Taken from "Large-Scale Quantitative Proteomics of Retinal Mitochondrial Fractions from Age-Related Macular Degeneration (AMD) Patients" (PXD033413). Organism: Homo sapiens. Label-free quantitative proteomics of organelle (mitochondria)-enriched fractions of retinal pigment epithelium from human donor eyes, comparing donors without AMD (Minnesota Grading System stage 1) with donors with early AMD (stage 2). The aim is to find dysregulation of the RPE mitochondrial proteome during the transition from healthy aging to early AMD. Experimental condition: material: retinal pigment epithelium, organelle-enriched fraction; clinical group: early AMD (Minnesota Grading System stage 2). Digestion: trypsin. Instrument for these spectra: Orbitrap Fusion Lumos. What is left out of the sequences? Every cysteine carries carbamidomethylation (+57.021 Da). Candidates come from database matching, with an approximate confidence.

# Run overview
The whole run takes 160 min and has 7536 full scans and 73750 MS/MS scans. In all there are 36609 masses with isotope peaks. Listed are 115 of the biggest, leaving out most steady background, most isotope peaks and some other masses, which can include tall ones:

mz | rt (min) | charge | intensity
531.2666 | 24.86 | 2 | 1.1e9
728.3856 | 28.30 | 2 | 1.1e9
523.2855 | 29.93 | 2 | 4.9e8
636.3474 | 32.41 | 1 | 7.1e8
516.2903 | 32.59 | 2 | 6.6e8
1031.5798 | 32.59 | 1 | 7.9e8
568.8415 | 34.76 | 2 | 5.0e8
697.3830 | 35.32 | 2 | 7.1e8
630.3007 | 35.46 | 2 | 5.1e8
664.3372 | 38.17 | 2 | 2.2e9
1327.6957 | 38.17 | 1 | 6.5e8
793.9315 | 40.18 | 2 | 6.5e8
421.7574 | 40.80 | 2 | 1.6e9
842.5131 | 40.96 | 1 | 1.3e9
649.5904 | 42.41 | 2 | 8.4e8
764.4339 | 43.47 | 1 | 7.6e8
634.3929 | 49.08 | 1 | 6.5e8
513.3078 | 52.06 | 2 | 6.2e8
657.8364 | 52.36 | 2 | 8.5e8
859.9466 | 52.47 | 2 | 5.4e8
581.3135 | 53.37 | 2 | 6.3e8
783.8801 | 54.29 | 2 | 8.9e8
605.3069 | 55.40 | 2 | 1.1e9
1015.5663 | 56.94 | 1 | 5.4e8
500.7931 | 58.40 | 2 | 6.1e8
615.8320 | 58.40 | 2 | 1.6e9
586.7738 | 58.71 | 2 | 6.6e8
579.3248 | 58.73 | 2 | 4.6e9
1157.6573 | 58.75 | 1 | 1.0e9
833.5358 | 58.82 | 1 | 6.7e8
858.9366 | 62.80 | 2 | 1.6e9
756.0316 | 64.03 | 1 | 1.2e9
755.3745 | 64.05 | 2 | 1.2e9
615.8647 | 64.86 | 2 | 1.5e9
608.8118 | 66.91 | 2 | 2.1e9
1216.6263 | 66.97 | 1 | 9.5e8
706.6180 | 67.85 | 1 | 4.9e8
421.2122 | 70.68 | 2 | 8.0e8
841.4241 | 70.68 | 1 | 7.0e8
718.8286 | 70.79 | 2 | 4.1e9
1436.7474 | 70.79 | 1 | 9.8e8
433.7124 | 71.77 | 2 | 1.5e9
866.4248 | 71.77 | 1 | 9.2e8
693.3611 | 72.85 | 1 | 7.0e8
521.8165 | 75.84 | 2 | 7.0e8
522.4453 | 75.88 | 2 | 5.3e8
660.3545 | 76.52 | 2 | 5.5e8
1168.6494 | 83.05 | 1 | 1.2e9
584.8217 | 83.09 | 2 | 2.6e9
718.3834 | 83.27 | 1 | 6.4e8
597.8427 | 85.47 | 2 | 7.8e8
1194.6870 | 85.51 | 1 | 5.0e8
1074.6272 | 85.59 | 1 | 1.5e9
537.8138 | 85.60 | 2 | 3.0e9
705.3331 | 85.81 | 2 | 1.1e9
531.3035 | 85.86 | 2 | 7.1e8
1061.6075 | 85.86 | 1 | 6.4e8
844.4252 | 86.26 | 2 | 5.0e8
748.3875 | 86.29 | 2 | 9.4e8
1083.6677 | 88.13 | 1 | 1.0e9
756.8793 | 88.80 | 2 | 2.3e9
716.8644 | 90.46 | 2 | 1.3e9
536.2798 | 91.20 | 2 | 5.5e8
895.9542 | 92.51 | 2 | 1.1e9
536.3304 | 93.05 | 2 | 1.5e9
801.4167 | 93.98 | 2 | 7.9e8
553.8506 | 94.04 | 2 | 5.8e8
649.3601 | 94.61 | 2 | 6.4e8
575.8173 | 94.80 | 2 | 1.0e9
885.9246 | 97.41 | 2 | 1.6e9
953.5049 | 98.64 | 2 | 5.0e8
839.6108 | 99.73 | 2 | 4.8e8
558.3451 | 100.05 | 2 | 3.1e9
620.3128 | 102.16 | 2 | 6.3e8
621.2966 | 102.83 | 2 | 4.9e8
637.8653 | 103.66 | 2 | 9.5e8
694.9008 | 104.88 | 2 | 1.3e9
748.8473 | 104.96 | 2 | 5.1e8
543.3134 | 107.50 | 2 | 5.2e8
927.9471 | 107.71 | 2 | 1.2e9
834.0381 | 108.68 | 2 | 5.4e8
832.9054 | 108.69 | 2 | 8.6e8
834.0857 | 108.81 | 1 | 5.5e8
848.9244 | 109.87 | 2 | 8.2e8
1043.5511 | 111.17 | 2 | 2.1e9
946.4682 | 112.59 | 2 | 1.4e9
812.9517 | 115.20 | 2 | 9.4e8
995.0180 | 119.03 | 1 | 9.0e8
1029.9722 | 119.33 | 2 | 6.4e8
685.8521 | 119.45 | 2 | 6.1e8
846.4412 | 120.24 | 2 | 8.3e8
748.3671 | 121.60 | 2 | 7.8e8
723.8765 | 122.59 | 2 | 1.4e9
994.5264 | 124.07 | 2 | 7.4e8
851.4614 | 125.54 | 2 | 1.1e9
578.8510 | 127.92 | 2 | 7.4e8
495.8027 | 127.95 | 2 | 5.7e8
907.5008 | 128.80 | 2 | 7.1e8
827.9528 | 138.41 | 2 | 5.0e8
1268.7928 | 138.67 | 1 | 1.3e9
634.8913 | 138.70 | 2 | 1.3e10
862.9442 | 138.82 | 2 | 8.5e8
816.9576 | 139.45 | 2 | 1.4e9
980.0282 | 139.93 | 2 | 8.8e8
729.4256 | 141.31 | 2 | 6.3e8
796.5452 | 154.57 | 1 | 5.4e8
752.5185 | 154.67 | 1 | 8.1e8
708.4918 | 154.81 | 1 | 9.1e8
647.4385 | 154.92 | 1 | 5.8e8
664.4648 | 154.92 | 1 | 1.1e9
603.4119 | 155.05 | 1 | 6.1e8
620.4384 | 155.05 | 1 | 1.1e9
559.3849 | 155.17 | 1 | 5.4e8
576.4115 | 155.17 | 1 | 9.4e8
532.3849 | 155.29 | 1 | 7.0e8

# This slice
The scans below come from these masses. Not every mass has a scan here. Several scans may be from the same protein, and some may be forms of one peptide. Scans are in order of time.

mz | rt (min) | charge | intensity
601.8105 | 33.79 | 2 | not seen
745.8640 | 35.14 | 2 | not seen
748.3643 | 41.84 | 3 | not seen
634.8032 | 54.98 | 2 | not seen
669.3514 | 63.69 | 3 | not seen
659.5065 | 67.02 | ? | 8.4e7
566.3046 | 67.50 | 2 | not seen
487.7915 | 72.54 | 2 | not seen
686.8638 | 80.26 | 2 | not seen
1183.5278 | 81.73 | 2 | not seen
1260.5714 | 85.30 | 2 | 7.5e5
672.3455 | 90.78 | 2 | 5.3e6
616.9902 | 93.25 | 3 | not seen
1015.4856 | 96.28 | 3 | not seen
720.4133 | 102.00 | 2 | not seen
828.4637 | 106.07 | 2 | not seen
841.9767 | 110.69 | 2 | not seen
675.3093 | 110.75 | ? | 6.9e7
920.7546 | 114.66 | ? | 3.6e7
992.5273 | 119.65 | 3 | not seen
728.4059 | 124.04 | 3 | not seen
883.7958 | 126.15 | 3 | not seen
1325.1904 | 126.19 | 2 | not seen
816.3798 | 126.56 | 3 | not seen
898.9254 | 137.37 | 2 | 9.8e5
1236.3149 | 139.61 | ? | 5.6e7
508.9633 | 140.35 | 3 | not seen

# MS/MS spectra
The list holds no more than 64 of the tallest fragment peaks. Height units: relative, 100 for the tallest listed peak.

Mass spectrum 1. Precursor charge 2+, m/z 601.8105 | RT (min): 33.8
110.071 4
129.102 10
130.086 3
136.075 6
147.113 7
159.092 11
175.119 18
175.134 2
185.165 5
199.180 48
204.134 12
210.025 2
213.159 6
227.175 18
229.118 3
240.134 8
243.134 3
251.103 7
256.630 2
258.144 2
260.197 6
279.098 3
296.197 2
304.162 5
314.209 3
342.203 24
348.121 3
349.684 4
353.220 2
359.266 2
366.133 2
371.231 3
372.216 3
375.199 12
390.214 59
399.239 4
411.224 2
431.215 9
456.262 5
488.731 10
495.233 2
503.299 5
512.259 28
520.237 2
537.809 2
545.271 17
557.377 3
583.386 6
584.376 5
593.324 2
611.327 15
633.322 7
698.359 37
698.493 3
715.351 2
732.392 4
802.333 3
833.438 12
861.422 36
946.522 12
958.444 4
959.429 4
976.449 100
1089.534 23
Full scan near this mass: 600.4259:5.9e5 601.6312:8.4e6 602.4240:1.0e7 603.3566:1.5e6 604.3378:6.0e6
Match: ILDYSVHAER
Conf.: 99%
Runners-up: none close
Assigned peaks: imm H at 110.071 | imm Y at 136.075 | y1 at 175.119 | a2 at 199.180 | b2 at 227.175 | int LD at 229.118 | int YS at 251.103 | int DY at 279.098 | y2 at 304.162 | a3 at 314.209 | b3 at 342.203 | y6++ at 349.684 | y3 at 375.199 | y7++ at 431.215 | y8++ at 488.731 | y4-NH3 at 495.233 | y4 at 512.259 | y9++ at 545.271 | y5 at 611.327 | y6 at 698.359 | y7 at 861.422 | y8-H2O at 958.444 | y8-NH3 at 959.429 | y8 at 976.449 | y9 at 1089.534

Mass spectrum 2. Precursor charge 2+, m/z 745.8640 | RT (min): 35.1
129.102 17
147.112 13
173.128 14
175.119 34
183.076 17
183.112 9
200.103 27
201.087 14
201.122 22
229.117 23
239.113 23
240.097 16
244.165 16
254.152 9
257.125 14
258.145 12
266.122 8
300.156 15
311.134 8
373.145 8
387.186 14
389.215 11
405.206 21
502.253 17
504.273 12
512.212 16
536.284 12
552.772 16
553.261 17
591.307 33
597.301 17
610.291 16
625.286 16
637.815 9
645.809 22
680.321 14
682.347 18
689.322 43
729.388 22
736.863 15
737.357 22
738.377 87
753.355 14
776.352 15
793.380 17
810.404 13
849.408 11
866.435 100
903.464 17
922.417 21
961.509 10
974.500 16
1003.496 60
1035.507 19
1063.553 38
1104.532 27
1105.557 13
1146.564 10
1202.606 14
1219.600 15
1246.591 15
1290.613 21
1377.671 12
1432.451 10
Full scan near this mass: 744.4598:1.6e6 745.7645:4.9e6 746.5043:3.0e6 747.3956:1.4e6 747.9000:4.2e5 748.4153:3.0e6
Match: ISADTHQFSVTER
Conf.: 99%
Runners-up: none close
Assigned peaks: a2 at 173.128 | y1 at 175.119 | b2-H2O at 183.112 | b2 at 201.122 | int TH at 239.113 | a3 at 244.165 | b3-H2O at 254.152 | int HQ at 266.122 | b4 at 387.186 | y3 at 405.206 | y8++ at 502.253 | y4 at 504.273 | y9++ at 552.772 | y5 at 591.307 | a6 at 597.301 | y10++ at 610.291 | b6 at 625.286 | y11++ at 645.809 | y12-H2O++ at 680.321 | y12++ at 689.322 | parent-H2O++ at 736.863 | parent-NH3++ at 737.357 | y6 at 738.377 | b7 at 753.355 | y7-NH3 at 849.408 | y7 at 866.435 | y8 at 1003.496 | y9 at 1104.532 | y11 at 1290.613

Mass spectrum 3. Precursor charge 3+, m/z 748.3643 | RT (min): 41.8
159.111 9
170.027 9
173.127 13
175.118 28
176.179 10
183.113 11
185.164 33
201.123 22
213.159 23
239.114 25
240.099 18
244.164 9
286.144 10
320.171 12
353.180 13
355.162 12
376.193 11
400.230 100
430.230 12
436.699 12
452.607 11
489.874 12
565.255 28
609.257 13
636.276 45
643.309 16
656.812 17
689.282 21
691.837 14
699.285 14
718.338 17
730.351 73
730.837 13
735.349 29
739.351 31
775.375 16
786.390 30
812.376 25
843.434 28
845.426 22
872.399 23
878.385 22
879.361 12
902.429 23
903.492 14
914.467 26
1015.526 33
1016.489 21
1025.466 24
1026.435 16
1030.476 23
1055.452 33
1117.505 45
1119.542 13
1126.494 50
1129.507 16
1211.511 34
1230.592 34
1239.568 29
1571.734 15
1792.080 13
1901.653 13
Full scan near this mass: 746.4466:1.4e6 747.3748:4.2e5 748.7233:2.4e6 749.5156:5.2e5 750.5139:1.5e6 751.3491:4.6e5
Match: LSSFYHHEAGVTALSQDPQR
Conf.: 99%
Runners-up: none close
Assigned peaks: a2 at 173.127 | y1 at 175.118 | b2-H2O at 183.113 | b2 at 201.123 | y3 at 400.230 | b7++ at 436.699 | b10++ at 565.255 | y5 at 643.309 | b13-H2O++ at 691.837 | y6 at 730.351 | b6 at 735.349 | y7 at 843.434 | b7 at 872.399 | y8 at 914.467 | y9 at 1015.526 | b10 at 1129.507
Looks chimeric with: QQIANELNYSCR [z=2] - y5 at 699.285 | y6 at 812.376 | y8 at 1055.452 | y9 at 1126.494

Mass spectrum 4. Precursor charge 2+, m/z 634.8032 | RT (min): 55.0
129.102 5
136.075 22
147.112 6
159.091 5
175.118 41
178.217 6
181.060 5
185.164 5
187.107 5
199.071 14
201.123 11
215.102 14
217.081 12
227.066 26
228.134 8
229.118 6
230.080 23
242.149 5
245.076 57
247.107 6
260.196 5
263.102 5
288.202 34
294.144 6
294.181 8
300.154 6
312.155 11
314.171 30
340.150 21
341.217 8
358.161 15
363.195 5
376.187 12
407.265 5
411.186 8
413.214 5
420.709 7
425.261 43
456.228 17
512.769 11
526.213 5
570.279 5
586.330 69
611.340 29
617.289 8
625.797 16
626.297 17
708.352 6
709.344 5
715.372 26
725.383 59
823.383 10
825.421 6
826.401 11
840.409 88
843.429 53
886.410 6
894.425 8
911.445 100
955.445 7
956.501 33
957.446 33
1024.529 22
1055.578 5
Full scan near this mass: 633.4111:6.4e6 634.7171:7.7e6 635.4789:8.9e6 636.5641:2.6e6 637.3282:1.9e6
Match: EDLADNWHIR
Conf.: 99%
Runners-up: none close
Assigned peaks: imm W at 159.091 | y1 at 175.118 | int DL-CO at 201.123 | a2 at 217.081 | b2-H2O at 227.066 | int DL at 229.118 | b2 at 245.076 | y2 at 288.202 | int DLA at 300.154 | b3-H2O at 340.150 | b3 at 358.161 | y5++ at 363.195 | b4-H2O at 411.186 | y6++ at 420.709 | y3 at 425.261 | y7++ at 456.228 | y8++ at 512.769 | b5-H2O at 526.213 | y9++ at 570.279 | y4 at 611.340 | parent-H2O++ at 625.797 | parent-H2O++ isotope at 626.297 | y5-NH3 at 708.352 | y5 at 725.383 | y6-NH3 at 823.383 | y6 at 840.409 | y7-NH3 at 894.425 | y7 at 911.445 | y8 at 1024.529
Looks chimeric with: VDVIQEPGLSGR [z=2] - b2 at 215.102 | b3 at 314.171 | y6 at 586.330 | y7 at 715.372 | y8 at 843.429 | y10 at 1055.578

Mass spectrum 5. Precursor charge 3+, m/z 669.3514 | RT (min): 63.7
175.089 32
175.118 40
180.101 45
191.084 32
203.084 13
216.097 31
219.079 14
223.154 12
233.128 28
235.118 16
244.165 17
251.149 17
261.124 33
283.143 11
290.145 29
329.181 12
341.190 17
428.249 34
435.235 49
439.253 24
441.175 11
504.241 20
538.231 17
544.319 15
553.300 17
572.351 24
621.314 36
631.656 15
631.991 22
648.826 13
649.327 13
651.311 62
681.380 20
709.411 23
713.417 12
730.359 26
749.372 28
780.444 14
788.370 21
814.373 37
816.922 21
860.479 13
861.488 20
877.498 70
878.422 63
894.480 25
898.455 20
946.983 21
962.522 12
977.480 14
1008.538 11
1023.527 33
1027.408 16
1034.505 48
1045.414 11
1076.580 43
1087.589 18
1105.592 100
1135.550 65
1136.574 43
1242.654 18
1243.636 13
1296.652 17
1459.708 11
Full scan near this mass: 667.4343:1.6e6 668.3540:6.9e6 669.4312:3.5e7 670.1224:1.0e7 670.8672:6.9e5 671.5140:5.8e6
Match: IPYYNIHPMPVHLQQR
Conf.: 99%
Runners-up: none close
Assigned peaks: y1 at 175.118 | y5++ at 341.190 | y7++ at 439.253 | int YYN at 441.175 | int PYYN at 538.231 | y4 at 544.319 | y9++ at 553.300 | y15+++ at 631.656 | y15+++ isotope at 631.991 | b5 at 651.311 | y5 at 681.380 | y6 at 780.444 | int PYYNIH at 788.370 | y13++ at 816.922 | y7-NH3 at 860.479 | y7 at 877.498 | y14++ at 898.455 | y15++ at 946.983 | y8 at 1008.538 | y9 at 1105.592 | y10 at 1242.654

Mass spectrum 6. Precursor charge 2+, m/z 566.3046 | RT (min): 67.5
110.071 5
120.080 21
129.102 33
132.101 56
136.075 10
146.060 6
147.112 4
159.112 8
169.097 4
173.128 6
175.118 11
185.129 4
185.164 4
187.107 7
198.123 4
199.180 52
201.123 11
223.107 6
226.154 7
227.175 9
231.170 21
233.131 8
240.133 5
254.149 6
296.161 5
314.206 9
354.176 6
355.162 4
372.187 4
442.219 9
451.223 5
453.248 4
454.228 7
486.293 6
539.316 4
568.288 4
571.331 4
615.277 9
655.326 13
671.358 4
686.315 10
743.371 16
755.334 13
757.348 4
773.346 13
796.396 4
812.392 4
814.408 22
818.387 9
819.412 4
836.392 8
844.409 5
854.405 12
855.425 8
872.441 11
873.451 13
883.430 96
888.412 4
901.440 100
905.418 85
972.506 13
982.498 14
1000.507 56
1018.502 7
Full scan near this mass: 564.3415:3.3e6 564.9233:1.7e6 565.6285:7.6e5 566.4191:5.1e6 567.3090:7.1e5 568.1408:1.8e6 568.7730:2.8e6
Match: KPPTFGDASVI
Conf.: 99%
Runners-up: none close
Assigned peaks: imm F at 120.080 | y1 at 132.101 | int SV-CO at 159.112 | int SV-H2O at 169.097 | int SV at 187.107 | b2 at 226.154 | y2 at 231.170 | int PPT at 296.161 | b7++ at 372.187 | b9-H2O++ at 442.219 | b9++ at 451.223 | int PPTFGD at 615.277 | b7 at 743.371 | b8-H2O at 796.396 | b8 at 814.408 | b9-H2O at 883.430 | b9 at 901.440 | b10-H2O at 982.498 | b10 at 1000.507

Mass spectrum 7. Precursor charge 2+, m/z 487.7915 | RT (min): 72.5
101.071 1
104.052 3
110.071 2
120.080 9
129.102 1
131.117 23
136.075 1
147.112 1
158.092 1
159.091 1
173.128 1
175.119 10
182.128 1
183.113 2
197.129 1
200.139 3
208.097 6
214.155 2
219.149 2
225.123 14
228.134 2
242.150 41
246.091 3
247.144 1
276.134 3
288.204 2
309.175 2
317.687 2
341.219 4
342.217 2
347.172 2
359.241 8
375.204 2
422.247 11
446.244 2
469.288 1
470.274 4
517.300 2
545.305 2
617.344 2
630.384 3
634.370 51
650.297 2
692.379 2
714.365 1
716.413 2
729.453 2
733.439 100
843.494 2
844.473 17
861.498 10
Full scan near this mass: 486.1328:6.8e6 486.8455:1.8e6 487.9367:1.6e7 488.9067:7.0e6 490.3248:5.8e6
Match: LQVFQALR
Conf.: 99%
Runners-up: none close
Assigned peaks: imm Q at 101.071 | imm F at 120.080 | y1-NH3 at 158.092 | y1 at 175.119 | int QV-CO at 200.139 | a2 at 214.155 | int VF-CO at 219.149 | b2-NH3 at 225.123 | int QV at 228.134 | b2 at 242.150 | int VF at 247.144 | int FQ at 276.134 | y2 at 288.204 | y5-NH3++ at 309.175 | y5++ at 317.687 | b3 at 341.219 | y3-NH3 at 342.217 | int FQA at 347.172 | y3 at 359.241 | int QVF at 375.204 | int VFQA at 446.244 | y4-H2O at 469.288 | b4-H2O at 470.274 | y5-NH3 at 617.344 | y5 at 634.370 | y6-NH3 at 716.413 | y6 at 733.439 | y7-NH3 at 844.473 | y7 at 861.498

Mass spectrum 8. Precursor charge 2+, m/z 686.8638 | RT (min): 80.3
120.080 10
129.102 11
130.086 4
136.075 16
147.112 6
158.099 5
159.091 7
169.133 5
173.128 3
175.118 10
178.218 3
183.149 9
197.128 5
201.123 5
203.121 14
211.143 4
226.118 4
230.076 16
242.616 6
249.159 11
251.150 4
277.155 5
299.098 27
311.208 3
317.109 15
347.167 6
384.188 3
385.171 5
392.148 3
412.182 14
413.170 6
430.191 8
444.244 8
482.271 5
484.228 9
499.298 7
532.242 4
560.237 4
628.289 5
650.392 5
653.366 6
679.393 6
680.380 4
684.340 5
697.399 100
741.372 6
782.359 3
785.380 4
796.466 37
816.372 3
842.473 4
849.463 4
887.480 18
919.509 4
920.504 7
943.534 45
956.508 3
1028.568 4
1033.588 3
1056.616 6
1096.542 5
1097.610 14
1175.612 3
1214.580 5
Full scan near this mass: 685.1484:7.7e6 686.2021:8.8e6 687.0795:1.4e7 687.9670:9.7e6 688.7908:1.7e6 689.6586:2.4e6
Match: DNSLFVPTPVQR
Conf.: 99%
Runners-up: none close
Assigned peaks: imm F at 120.080 | int VP-CO at 169.133 | int SL-CO at 173.128 | y1 at 175.118 | int VP at 197.128 | int SL at 201.123 | b2 at 230.076 | b3-H2O at 299.098 | b3 at 317.109 | b4-H2O at 412.182 | b4-NH3 at 413.170 | b4 at 430.191 | y4-NH3 at 482.271 | y4 at 499.298 | b5-NH3 at 560.237 | y6-H2O at 679.393 | y6 at 697.399 | y7 at 796.466 | y8 at 943.534 | y9 at 1056.616

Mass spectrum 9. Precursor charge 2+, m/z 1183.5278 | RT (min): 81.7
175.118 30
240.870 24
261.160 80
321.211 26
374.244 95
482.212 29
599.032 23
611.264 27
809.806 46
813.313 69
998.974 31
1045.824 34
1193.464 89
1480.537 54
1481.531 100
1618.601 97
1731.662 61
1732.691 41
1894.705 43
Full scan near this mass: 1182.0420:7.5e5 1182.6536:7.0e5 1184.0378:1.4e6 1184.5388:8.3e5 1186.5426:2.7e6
Match: FLLVYLHGDDHQDSDEFCR
Conf.: 90%
Runners-up: none close
Assigned peaks: y1 at 175.118 | b2 at 261.160 | b3 at 374.244 | y3 at 482.212 | y4 at 611.264 | y6 at 813.313 | y9 at 1193.464 | y12 at 1480.537

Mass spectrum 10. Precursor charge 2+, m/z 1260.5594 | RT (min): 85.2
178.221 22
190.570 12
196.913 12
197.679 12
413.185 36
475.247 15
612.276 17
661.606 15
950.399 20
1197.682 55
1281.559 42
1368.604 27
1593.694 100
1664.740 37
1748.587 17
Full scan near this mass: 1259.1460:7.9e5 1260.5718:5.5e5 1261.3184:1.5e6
Match: SDLPWEGAAPQSPSFSGSEDSGSPK
Conf.: 90%
Runners-up: none close
Assigned peaks: y5 at 475.247 | int PWEGAA at 612.276 | y10 at 950.399 | y13 at 1281.559 | y14 at 1368.604 | y16 at 1593.694 | y17 at 1664.740

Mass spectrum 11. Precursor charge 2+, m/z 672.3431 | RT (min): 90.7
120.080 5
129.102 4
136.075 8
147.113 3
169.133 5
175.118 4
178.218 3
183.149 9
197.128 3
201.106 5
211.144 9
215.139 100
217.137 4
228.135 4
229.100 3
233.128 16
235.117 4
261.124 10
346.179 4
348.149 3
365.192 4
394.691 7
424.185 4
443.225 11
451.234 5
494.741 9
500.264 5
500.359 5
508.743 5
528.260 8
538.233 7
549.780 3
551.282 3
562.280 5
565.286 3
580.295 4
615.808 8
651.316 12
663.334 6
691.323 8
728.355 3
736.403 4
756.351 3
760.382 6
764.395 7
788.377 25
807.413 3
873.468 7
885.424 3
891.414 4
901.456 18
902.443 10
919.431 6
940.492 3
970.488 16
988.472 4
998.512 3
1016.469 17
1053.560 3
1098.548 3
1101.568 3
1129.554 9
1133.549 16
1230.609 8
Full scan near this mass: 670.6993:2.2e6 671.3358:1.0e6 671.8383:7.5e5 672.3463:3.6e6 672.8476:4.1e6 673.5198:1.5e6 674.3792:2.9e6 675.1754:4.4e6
Compared with scan 5, this peptide measures about 662.36 Da lighter. Shared peaks include scan 5's b5. Moved by the same mass, divided by the ion's charge: that scan's y7 to 215.139 (y2 here), y8 to 346.179 (y3 here), y9 to 443.225 (y4 here), y10 to 580.295 (y5 here), y15++ to 615.808 (y10++ here).
Match: IPYYNIHPMPV
Conf.: 99%
Runners-up: none close
Assigned peaks: imm Y at 136.075 | a2 at 183.149 | y2-H2O at 197.128 | int PM-CO at 201.106 | b2 at 211.144 | y2 at 215.139 | int NI at 228.135 | int PM at 229.100 | int PY-CO at 233.128 | int HP at 235.117 | int PY at 261.124 | y3 at 346.179 | int NIH at 365.192 | int PYY at 424.185 | y4 at 443.225 | b7++ at 451.234 | int YNIH at 528.260 | int PYYN at 538.233 | b9++ at 565.286 | y5 at 580.295 | y10++ at 615.808 | b5 at 651.316 | parent-H2O++ at 663.334 | a6 at 736.403 | b6 at 764.395 | int PYYNIH at 788.377 | y7 at 807.413 | a7 at 873.468 | b7 at 901.456 | y8 at 970.488 | b8 at 998.512 | b9 at 1129.554 | y9 at 1133.549 | y10 at 1230.609

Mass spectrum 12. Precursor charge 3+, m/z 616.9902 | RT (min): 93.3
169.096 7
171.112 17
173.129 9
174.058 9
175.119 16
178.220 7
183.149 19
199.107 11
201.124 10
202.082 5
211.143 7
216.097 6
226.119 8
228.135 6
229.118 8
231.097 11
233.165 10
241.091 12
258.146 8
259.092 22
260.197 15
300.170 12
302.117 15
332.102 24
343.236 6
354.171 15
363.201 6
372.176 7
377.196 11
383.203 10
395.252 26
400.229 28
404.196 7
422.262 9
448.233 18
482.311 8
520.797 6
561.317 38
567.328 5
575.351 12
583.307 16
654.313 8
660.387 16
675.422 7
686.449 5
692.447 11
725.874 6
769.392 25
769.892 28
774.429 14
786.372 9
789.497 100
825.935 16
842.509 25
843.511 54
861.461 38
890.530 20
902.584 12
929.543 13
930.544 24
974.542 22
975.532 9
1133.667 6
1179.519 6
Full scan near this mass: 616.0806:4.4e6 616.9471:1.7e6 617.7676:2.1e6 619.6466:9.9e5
Match: TPISSDDDKGFVDLVIK
Conf.: 90%
Runners-up: none close
Assigned peaks: a2 at 171.112 | b2 at 199.107 | y2 at 260.197 | y10++ at 567.328 | y16+++ at 583.307 | y6 at 686.449 | y13++ at 725.874 | y14++ at 769.392 | y14++ isotope at 769.892 | y15++ at 825.935 | y8 at 890.530 | y10 at 1133.667

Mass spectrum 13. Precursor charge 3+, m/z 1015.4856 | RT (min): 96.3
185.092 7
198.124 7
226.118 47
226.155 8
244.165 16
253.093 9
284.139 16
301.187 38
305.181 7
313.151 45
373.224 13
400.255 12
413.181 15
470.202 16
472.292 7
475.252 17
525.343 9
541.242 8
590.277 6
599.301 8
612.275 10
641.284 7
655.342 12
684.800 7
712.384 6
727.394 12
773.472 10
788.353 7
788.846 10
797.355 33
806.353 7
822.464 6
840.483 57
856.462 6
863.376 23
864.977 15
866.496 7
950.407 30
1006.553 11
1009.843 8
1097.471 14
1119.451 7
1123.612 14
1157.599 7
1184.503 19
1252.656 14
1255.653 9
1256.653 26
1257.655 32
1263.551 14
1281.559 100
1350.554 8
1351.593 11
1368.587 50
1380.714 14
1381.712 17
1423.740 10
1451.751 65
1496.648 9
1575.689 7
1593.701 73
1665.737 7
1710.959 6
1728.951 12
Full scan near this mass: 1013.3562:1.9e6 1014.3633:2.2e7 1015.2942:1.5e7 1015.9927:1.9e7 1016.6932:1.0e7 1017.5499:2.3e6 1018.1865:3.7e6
Relative to scan 10, the neutral mass is about 524.33 Da heavier. Recurring here: scan 10's y5, y10, y13, y14 and y16.
Match: KPSLVSDLPWEGAAPQSPSFSGSEDSGSPK
Conf.: 98%
Runners-up: none close
Assigned peaks: int PS at 185.092 | int PQ-CO at 198.124 | int PQ at 226.118 | b2 at 226.155 | y2 at 244.165 | int PW at 284.139 | int PQS at 313.151 | int PWE at 413.181 | int PWEG at 470.202 | y5 at 475.252 | b5 at 525.343 | int PWEGA at 541.242 | y6 at 590.277 | int PSLVSD at 599.301 | int PWEGAA at 612.275 | y13++ at 641.284 | b12++ at 655.342 | y14++ at 684.800 | b7 at 727.394 | y16-NH3++ at 788.846 | y16++ at 797.355 | y8 at 806.353 | b8-H2O at 822.464 | b8 at 840.483 | y9 at 863.376 | y10 at 950.407 | y11 at 1097.471 | b10 at 1123.612 | y12 at 1184.503 | b11 at 1252.656 | y13-H2O at 1263.551 | y13 at 1281.559 | y14 at 1368.587 | b13 at 1380.714 | b13 isotope at 1381.712 | b14 at 1451.751 | y15 at 1496.648 | y16-H2O at 1575.689 | y16 at 1593.701

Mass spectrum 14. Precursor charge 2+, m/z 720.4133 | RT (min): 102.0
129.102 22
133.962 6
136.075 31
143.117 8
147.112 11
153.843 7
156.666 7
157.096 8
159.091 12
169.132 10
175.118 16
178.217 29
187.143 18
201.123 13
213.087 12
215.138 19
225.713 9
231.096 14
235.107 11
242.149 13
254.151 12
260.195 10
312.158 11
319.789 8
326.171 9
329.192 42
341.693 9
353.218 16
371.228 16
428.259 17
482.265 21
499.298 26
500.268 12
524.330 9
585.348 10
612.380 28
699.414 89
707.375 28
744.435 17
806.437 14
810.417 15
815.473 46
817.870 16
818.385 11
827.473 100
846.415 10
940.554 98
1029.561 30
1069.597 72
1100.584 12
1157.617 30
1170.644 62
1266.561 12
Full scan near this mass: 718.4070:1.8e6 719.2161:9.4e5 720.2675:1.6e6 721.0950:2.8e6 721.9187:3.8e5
Match: VGLTELQSLAVGPR
Conf.: 99%
Runners-up: none close
Assigned peaks: a2 at 129.102 | b2 at 157.096 | y1 at 175.118 | int LT-CO at 187.143 | int SL at 201.123 | int TE-H2O at 213.087 | int LT at 215.138 | int TE at 231.096 | int LQ at 242.149 | int VGP at 254.151 | y3 at 329.192 | y7-NH3++ at 341.693 | b4-H2O at 353.218 | b4 at 371.228 | y4 at 428.259 | b5-H2O at 482.265 | y5 at 499.298 | b5 at 500.268 | y6 at 612.380 | y7 at 699.414 | y8 at 827.473 | y9 at 940.554 | y10 at 1069.597 | y11 at 1170.644

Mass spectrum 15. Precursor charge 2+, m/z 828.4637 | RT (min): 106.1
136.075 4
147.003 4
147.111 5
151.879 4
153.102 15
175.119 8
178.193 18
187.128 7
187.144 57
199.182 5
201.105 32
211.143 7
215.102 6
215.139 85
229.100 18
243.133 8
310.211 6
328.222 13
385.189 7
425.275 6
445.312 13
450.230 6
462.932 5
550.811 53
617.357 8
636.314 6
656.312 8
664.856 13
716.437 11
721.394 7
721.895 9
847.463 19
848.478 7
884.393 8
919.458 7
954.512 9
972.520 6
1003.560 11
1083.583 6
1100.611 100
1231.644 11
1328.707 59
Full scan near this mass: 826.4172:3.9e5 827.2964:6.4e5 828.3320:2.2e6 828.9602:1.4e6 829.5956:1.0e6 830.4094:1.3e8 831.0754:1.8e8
Match: TLLPMPGVMVGDIGKK
Conf.: 99%
Runners-up: none close
Assigned peaks: y1 at 147.111 | a2 at 187.144 | int PM-CO at 201.105 | int LP at 211.143 | b2 at 215.139 | int PM at 229.100 | b3-H2O at 310.211 | b3 at 328.222 | int MPGV at 385.189 | b4 at 425.275 | y4 at 445.312 | y11++ at 550.811 | y6 at 617.357 | y13++ at 664.856 | y7 at 716.437 | y14++ at 721.394 | y14++ isotope at 721.895 | y8 at 847.463 | y10 at 1003.560 | y11-NH3 at 1083.583 | y11 at 1100.611 | y12 at 1231.644 | y13 at 1328.707

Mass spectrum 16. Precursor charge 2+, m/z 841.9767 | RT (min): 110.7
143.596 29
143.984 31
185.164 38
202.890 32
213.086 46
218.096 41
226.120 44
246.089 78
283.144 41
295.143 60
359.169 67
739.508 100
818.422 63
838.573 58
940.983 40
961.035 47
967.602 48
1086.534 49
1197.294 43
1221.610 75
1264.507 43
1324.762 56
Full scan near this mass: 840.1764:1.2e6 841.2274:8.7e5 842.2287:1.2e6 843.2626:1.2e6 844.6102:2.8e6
Match: NMLTQQEVPVVILAK
Conf.: 90%
Runners-up: none close
Assigned peaks: a2 at 218.096 | b2 at 246.089 | b3 at 359.169 | y7 at 739.508 | y8 at 838.573 | y9 at 967.602 | b11-H2O at 1221.610 | y12 at 1324.762

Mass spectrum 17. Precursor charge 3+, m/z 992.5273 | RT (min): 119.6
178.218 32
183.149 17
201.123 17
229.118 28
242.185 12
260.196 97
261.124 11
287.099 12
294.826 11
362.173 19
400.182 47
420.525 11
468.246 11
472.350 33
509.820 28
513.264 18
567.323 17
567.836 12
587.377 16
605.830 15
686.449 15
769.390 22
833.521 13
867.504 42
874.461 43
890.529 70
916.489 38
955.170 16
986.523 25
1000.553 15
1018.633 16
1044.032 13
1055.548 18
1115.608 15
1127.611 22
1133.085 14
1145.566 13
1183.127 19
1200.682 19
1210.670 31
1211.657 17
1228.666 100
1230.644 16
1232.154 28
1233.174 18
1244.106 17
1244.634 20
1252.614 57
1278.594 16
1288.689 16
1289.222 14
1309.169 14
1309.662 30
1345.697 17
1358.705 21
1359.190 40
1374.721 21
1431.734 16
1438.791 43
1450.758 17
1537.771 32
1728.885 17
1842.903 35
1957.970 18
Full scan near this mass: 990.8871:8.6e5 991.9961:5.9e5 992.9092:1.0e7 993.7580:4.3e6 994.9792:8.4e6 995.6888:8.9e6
Compared with scan 12, the neutral mass is about 1126.61 Da heavier. The peaks in common include that scan's y2, y6, y8, y10++ and y14++.
Match: IDGNLVVRPYTPISSDDDKGFVDLVIK
Conf.: 99%
Runners-up: none close
Assigned peaks: a2 at 201.123 | b2 at 229.118 | y2-H2O at 242.185 | y2 at 260.196 | int PY at 261.124 | int DGN at 287.099 | int PYT at 362.173 | b4 at 400.182 | y4 at 472.350 | y9++ at 509.820 | b5 at 513.264 | y10++ at 567.323 | y5 at 587.377 | b11-H2O++ at 605.830 | y6 at 686.449 | y14++ at 769.390 | y7 at 833.521 | b8 at 867.504 | y16++ at 874.461 | y8 at 890.529 | y25+++ at 916.489 | parent-H2O+++ at 986.523 | y9 at 1018.633 | b10 at 1127.611 | y20++ at 1133.085 | b21++ at 1145.566 | b11-H2O at 1210.670 | b11-NH3 at 1211.657 | b11 at 1228.666 | y22++ at 1232.154 | b23-NH3++ at 1244.106 | b23++ at 1252.614 | y23++ at 1288.689 | b24++ at 1309.169 | b24++ isotope at 1309.662 | y24++ at 1345.697 | b25++ at 1358.705 | y26++ at 1431.734 | b13 at 1438.791 | y13 at 1450.758 | y14 at 1537.771 | b17 at 1842.903 | b18 at 1957.970

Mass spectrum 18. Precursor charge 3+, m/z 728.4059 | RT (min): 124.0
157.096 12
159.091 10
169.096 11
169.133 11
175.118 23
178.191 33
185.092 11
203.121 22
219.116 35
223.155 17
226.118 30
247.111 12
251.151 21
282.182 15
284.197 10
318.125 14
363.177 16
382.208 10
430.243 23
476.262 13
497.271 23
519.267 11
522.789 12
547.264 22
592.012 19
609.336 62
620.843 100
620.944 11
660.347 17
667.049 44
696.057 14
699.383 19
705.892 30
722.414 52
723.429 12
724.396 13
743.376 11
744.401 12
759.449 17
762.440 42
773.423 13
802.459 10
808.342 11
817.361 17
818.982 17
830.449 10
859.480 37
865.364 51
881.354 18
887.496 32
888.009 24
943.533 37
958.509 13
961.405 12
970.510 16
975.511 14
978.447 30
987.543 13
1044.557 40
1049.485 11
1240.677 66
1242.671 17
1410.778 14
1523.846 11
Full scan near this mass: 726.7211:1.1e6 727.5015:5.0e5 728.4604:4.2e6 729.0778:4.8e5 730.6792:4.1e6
Match: PSPQHILGLPVGQHIYLSAR
Conf.: 99%
Runners-up: none close
Assigned peaks: a2 at 157.096 | y1 at 175.118 | b2 at 185.092 | int HI-CO at 223.155 | int PQ at 226.118 | int HI at 251.151 | int ILG at 284.197 | int PQH at 363.177 | int PVGQ at 382.208 | y7++ at 430.243 | int PQHI at 476.262 | a5 at 519.267 | y9++ at 522.789 | b5 at 547.264 | y5 at 609.336 | y11++ at 620.843 | b6 at 660.347 | y18+++ at 667.049 | y19+++ at 696.057 | y13++ at 705.892 | y6 at 722.414 | y14++ at 762.440 | b7 at 773.423 | a8 at 802.459 | y15++ at 818.982 | b8 at 830.449 | y7 at 859.480 | y16++ at 887.496 | b9 at 943.533 | y8-NH3 at 970.510 | y8 at 987.543 | y9 at 1044.557 | y11 at 1240.677 | y13 at 1410.778 | y14 at 1523.846

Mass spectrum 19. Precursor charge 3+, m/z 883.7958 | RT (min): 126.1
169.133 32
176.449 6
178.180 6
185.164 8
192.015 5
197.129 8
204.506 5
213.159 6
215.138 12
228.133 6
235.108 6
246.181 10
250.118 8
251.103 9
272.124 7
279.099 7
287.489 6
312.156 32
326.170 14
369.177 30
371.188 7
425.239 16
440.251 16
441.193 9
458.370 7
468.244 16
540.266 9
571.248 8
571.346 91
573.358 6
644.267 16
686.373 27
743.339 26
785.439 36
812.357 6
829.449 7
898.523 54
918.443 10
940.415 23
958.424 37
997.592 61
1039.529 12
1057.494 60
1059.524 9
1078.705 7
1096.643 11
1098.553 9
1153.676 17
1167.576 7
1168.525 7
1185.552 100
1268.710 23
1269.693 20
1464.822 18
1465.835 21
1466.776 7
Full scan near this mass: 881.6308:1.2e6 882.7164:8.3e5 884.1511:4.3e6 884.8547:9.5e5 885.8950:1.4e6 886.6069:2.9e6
Match: DYIDHVSQVQPVDGVVLVDPDLVK
Conf.: 99%
Runners-up: none close
Assigned peaks: int PV-CO at 169.133 | int VL-CO at 185.164 | int PV at 197.129 | int VL at 213.159 | int QV at 228.133 | y2 at 246.181 | a2 at 251.103 | int VDG at 272.124 | b2 at 279.099 | int PVD at 312.156 | int PDL at 326.170 | int PVDG at 369.177 | int LVDP at 425.239 | int PVDGV at 468.244 | y5 at 571.346 | b5 at 644.267 | y6 at 686.373 | b6 at 743.339 | y7 at 785.439 | b7-H2O at 812.357 | y8 at 898.523 | b8-H2O at 940.415 | b8 at 958.424 | y9 at 997.592 | b9 at 1057.494 | y11 at 1153.676 | b10-NH3 at 1168.525 | b10 at 1185.552 | y12 at 1268.710 | y14 at 1464.822 | y14 isotope at 1465.835

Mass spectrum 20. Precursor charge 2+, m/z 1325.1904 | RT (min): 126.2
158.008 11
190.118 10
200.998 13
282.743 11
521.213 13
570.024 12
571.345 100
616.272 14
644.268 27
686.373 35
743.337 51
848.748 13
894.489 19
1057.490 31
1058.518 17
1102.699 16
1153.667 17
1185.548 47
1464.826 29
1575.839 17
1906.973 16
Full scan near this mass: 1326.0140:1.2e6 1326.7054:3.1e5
The same neutral mass as scan 19, at another charge and at about the same time. The peaks in common include scan 19's b5, b6, b9, b10, y5, y6, y11 and y14.
Match: DYIDHVSQVQPVDGVVLVDPDLVK
Conf.: 90%
Runners-up: none close
Assigned peaks: y5 at 571.345 | a5 at 616.272 | b5 at 644.268 | y6 at 686.373 | b6 at 743.337 | b9 at 1057.490 | y11 at 1153.667 | b10 at 1185.548 | y14 at 1464.826 | y15-NH3 at 1575.839

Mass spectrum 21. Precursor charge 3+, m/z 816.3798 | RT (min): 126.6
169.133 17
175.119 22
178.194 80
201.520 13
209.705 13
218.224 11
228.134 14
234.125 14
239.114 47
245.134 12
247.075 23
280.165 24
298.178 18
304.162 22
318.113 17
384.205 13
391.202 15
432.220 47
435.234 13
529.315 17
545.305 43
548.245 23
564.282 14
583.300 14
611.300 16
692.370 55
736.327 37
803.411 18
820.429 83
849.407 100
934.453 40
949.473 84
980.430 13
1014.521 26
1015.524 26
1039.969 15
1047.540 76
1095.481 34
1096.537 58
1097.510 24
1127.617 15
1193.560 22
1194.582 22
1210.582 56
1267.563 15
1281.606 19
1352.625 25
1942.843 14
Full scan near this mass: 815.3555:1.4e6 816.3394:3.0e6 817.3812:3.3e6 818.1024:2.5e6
Match: THPVEDGIMDAANFEQFLQER
Conf.: 99%
Runners-up: none close
Assigned peaks: y1 at 175.119 | b2 at 239.114 | int MD at 247.075 | y2 at 304.162 | int MDA at 318.113 | y3 at 432.220 | b4 at 435.234 | y4 at 545.305 | b10++ at 548.245 | b5 at 564.282 | int PVEDGI at 611.300 | y5 at 692.370 | b7 at 736.327 | y6-NH3 at 803.411 | y6 at 820.429 | b8 at 849.407 | y7 at 949.473 | b10 at 1095.481 | y8 at 1096.537 | y9-NH3 at 1193.560 | y9 at 1210.582 | y10 at 1281.606

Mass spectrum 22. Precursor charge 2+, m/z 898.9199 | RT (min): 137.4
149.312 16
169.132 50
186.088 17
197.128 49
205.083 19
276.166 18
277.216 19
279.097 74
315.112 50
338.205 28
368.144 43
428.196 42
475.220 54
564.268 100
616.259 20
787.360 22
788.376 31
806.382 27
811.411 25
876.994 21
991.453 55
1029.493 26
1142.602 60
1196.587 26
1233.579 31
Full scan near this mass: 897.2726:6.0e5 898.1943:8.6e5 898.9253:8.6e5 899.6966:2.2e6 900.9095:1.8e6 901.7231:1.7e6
Match: GQGVYLGMPGCLPVYDA
Conf.: 90%
Runners-up: none close
Assigned peaks: b2 at 186.088 | y2 at 205.083 | int PGC at 315.112 | y3 at 368.144 | int PGCL at 428.196 | int PVYD at 475.220 | y5 at 564.268 | b8-H2O at 788.376 | b8 at 806.382 | y9 at 991.453 | b12 at 1233.579

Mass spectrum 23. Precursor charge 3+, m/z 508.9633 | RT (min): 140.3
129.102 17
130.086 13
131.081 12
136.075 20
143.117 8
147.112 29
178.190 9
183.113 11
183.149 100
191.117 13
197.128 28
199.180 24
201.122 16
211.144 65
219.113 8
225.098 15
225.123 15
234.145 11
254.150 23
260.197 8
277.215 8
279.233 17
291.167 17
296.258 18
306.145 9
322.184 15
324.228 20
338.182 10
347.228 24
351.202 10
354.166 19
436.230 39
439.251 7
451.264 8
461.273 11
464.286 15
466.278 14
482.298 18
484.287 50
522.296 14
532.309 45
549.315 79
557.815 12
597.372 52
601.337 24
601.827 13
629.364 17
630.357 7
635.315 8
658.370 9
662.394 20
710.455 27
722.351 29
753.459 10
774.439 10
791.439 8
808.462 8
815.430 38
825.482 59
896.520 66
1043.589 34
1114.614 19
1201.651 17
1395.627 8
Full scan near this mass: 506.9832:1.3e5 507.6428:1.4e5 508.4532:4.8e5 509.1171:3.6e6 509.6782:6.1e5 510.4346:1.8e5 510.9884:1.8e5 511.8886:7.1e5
Match: PLLSAFADIIHSLK
Conf.: 90%
Runners-up: none close
Assigned peaks: y1-H2O at 129.102 | y1-NH3 at 130.086 | y1 at 147.112 | int LS-H2O at 183.113 | a2 at 183.149 | int AF-CO at 191.117 | int LS at 201.122 | b2 at 211.144 | int AF at 219.113 | int HS at 225.098 | y2 at 260.197 | int SAF at 306.145 | b3 at 324.228 | int IHS at 338.182 | y3 at 347.228 | int IIHS at 451.264 | b5-H2O at 464.286 | y4-H2O at 466.278 | b5 at 482.298 | y4 at 484.287 | y9++ at 522.296 | y10++ at 557.815 | y5 at 597.372 | y11++ at 601.337 | b6 at 629.364 | y6 at 710.455 | y7-NH3 at 808.462 | b8 at 815.430 | y7 at 825.482 | y8 at 896.520 | y9 at 1043.589 | y10 at 1114.614 | y11 at 1201.651

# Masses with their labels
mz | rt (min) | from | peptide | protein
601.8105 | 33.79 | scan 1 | ILDYSVHAER | CNPY4
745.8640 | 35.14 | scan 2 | ISADTHQFSVTER | ERGIC2
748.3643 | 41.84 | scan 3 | LSSFYHHEAGVTALSQDPQR | ANKLE2
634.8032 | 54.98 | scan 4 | EDLADNWHIR | ALG1
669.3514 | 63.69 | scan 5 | IPYYNIHPMPVHLQQR | H6PD
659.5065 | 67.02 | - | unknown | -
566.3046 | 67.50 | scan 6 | KPPTFGDASVI | ATP5F1C
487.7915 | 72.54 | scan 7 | LQVFQALR | H6PD
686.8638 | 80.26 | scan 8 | DNSLFVPTPVQR | PHYHD1
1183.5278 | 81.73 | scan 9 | FLLVYLHGDDHQDSDEFCR | FAF2
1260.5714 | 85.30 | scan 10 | SDLPWEGAAPQSPSFSGSEDSGSPK | SNTB2
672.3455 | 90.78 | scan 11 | IPYYNIHPMPV | H6PD
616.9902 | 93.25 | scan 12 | TPISSDDDKGFVDLVIK | CYB5R3
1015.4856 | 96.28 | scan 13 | KPSLVSDLPWEGAAPQSPSFSGSEDSGSPK | SNTB2
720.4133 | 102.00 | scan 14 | VGLTELQSLAVGPR | ALG1
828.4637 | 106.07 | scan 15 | TLLPMPGVMVGDIGKK | ACOX3
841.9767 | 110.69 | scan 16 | NMLTQQEVPVVILAK | LARS2
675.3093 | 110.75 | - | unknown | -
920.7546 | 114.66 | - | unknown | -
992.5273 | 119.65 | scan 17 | IDGNLVVRPYTPISSDDDKGFVDLVIK | CYB5R3
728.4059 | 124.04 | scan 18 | PSPQHILGLPVGQHIYLSAR | CYB5R3
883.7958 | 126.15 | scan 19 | DYIDHVSQVQPVDGVVLVDPDLVK | SAG
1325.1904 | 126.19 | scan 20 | DYIDHVSQVQPVDGVVLVDPDLVK | SAG
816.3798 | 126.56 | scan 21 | THPVEDGIMDAANFEQFLQER | RPL22
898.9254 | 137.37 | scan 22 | GQGVYLGMPGCLPVYDA | ERP29
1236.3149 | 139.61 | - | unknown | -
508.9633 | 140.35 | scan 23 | PLLSAFADIIHSLK | FADS1

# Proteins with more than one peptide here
- Scans 4 and 14: 2 peptides of Chitobiosyldiphosphodolichol beta-mannosyltransferase (ALG1, Q9BT22). These scans cover residues 86-99 and 201-210 of its 464 residues.
- Scans 5, 7 and 11: 3 peptides of GDH/6PGL endoplasmic bifunctional protein (H6PD, O95479). These scans cover residues 294-301 and 646-661 of its 791 residues.
- Scans 10 and 13: 2 peptides of Beta-2-syntrophin (SNTB2, Q13425). These scans cover residues 206-235 of its 540 residues.
- Scans 12, 17 and 18: 3 peptides of NADH-cytochrome b5 reductase 3 (CYB5R3, P00387). These scans cover residues 65-111 of its 301 residues.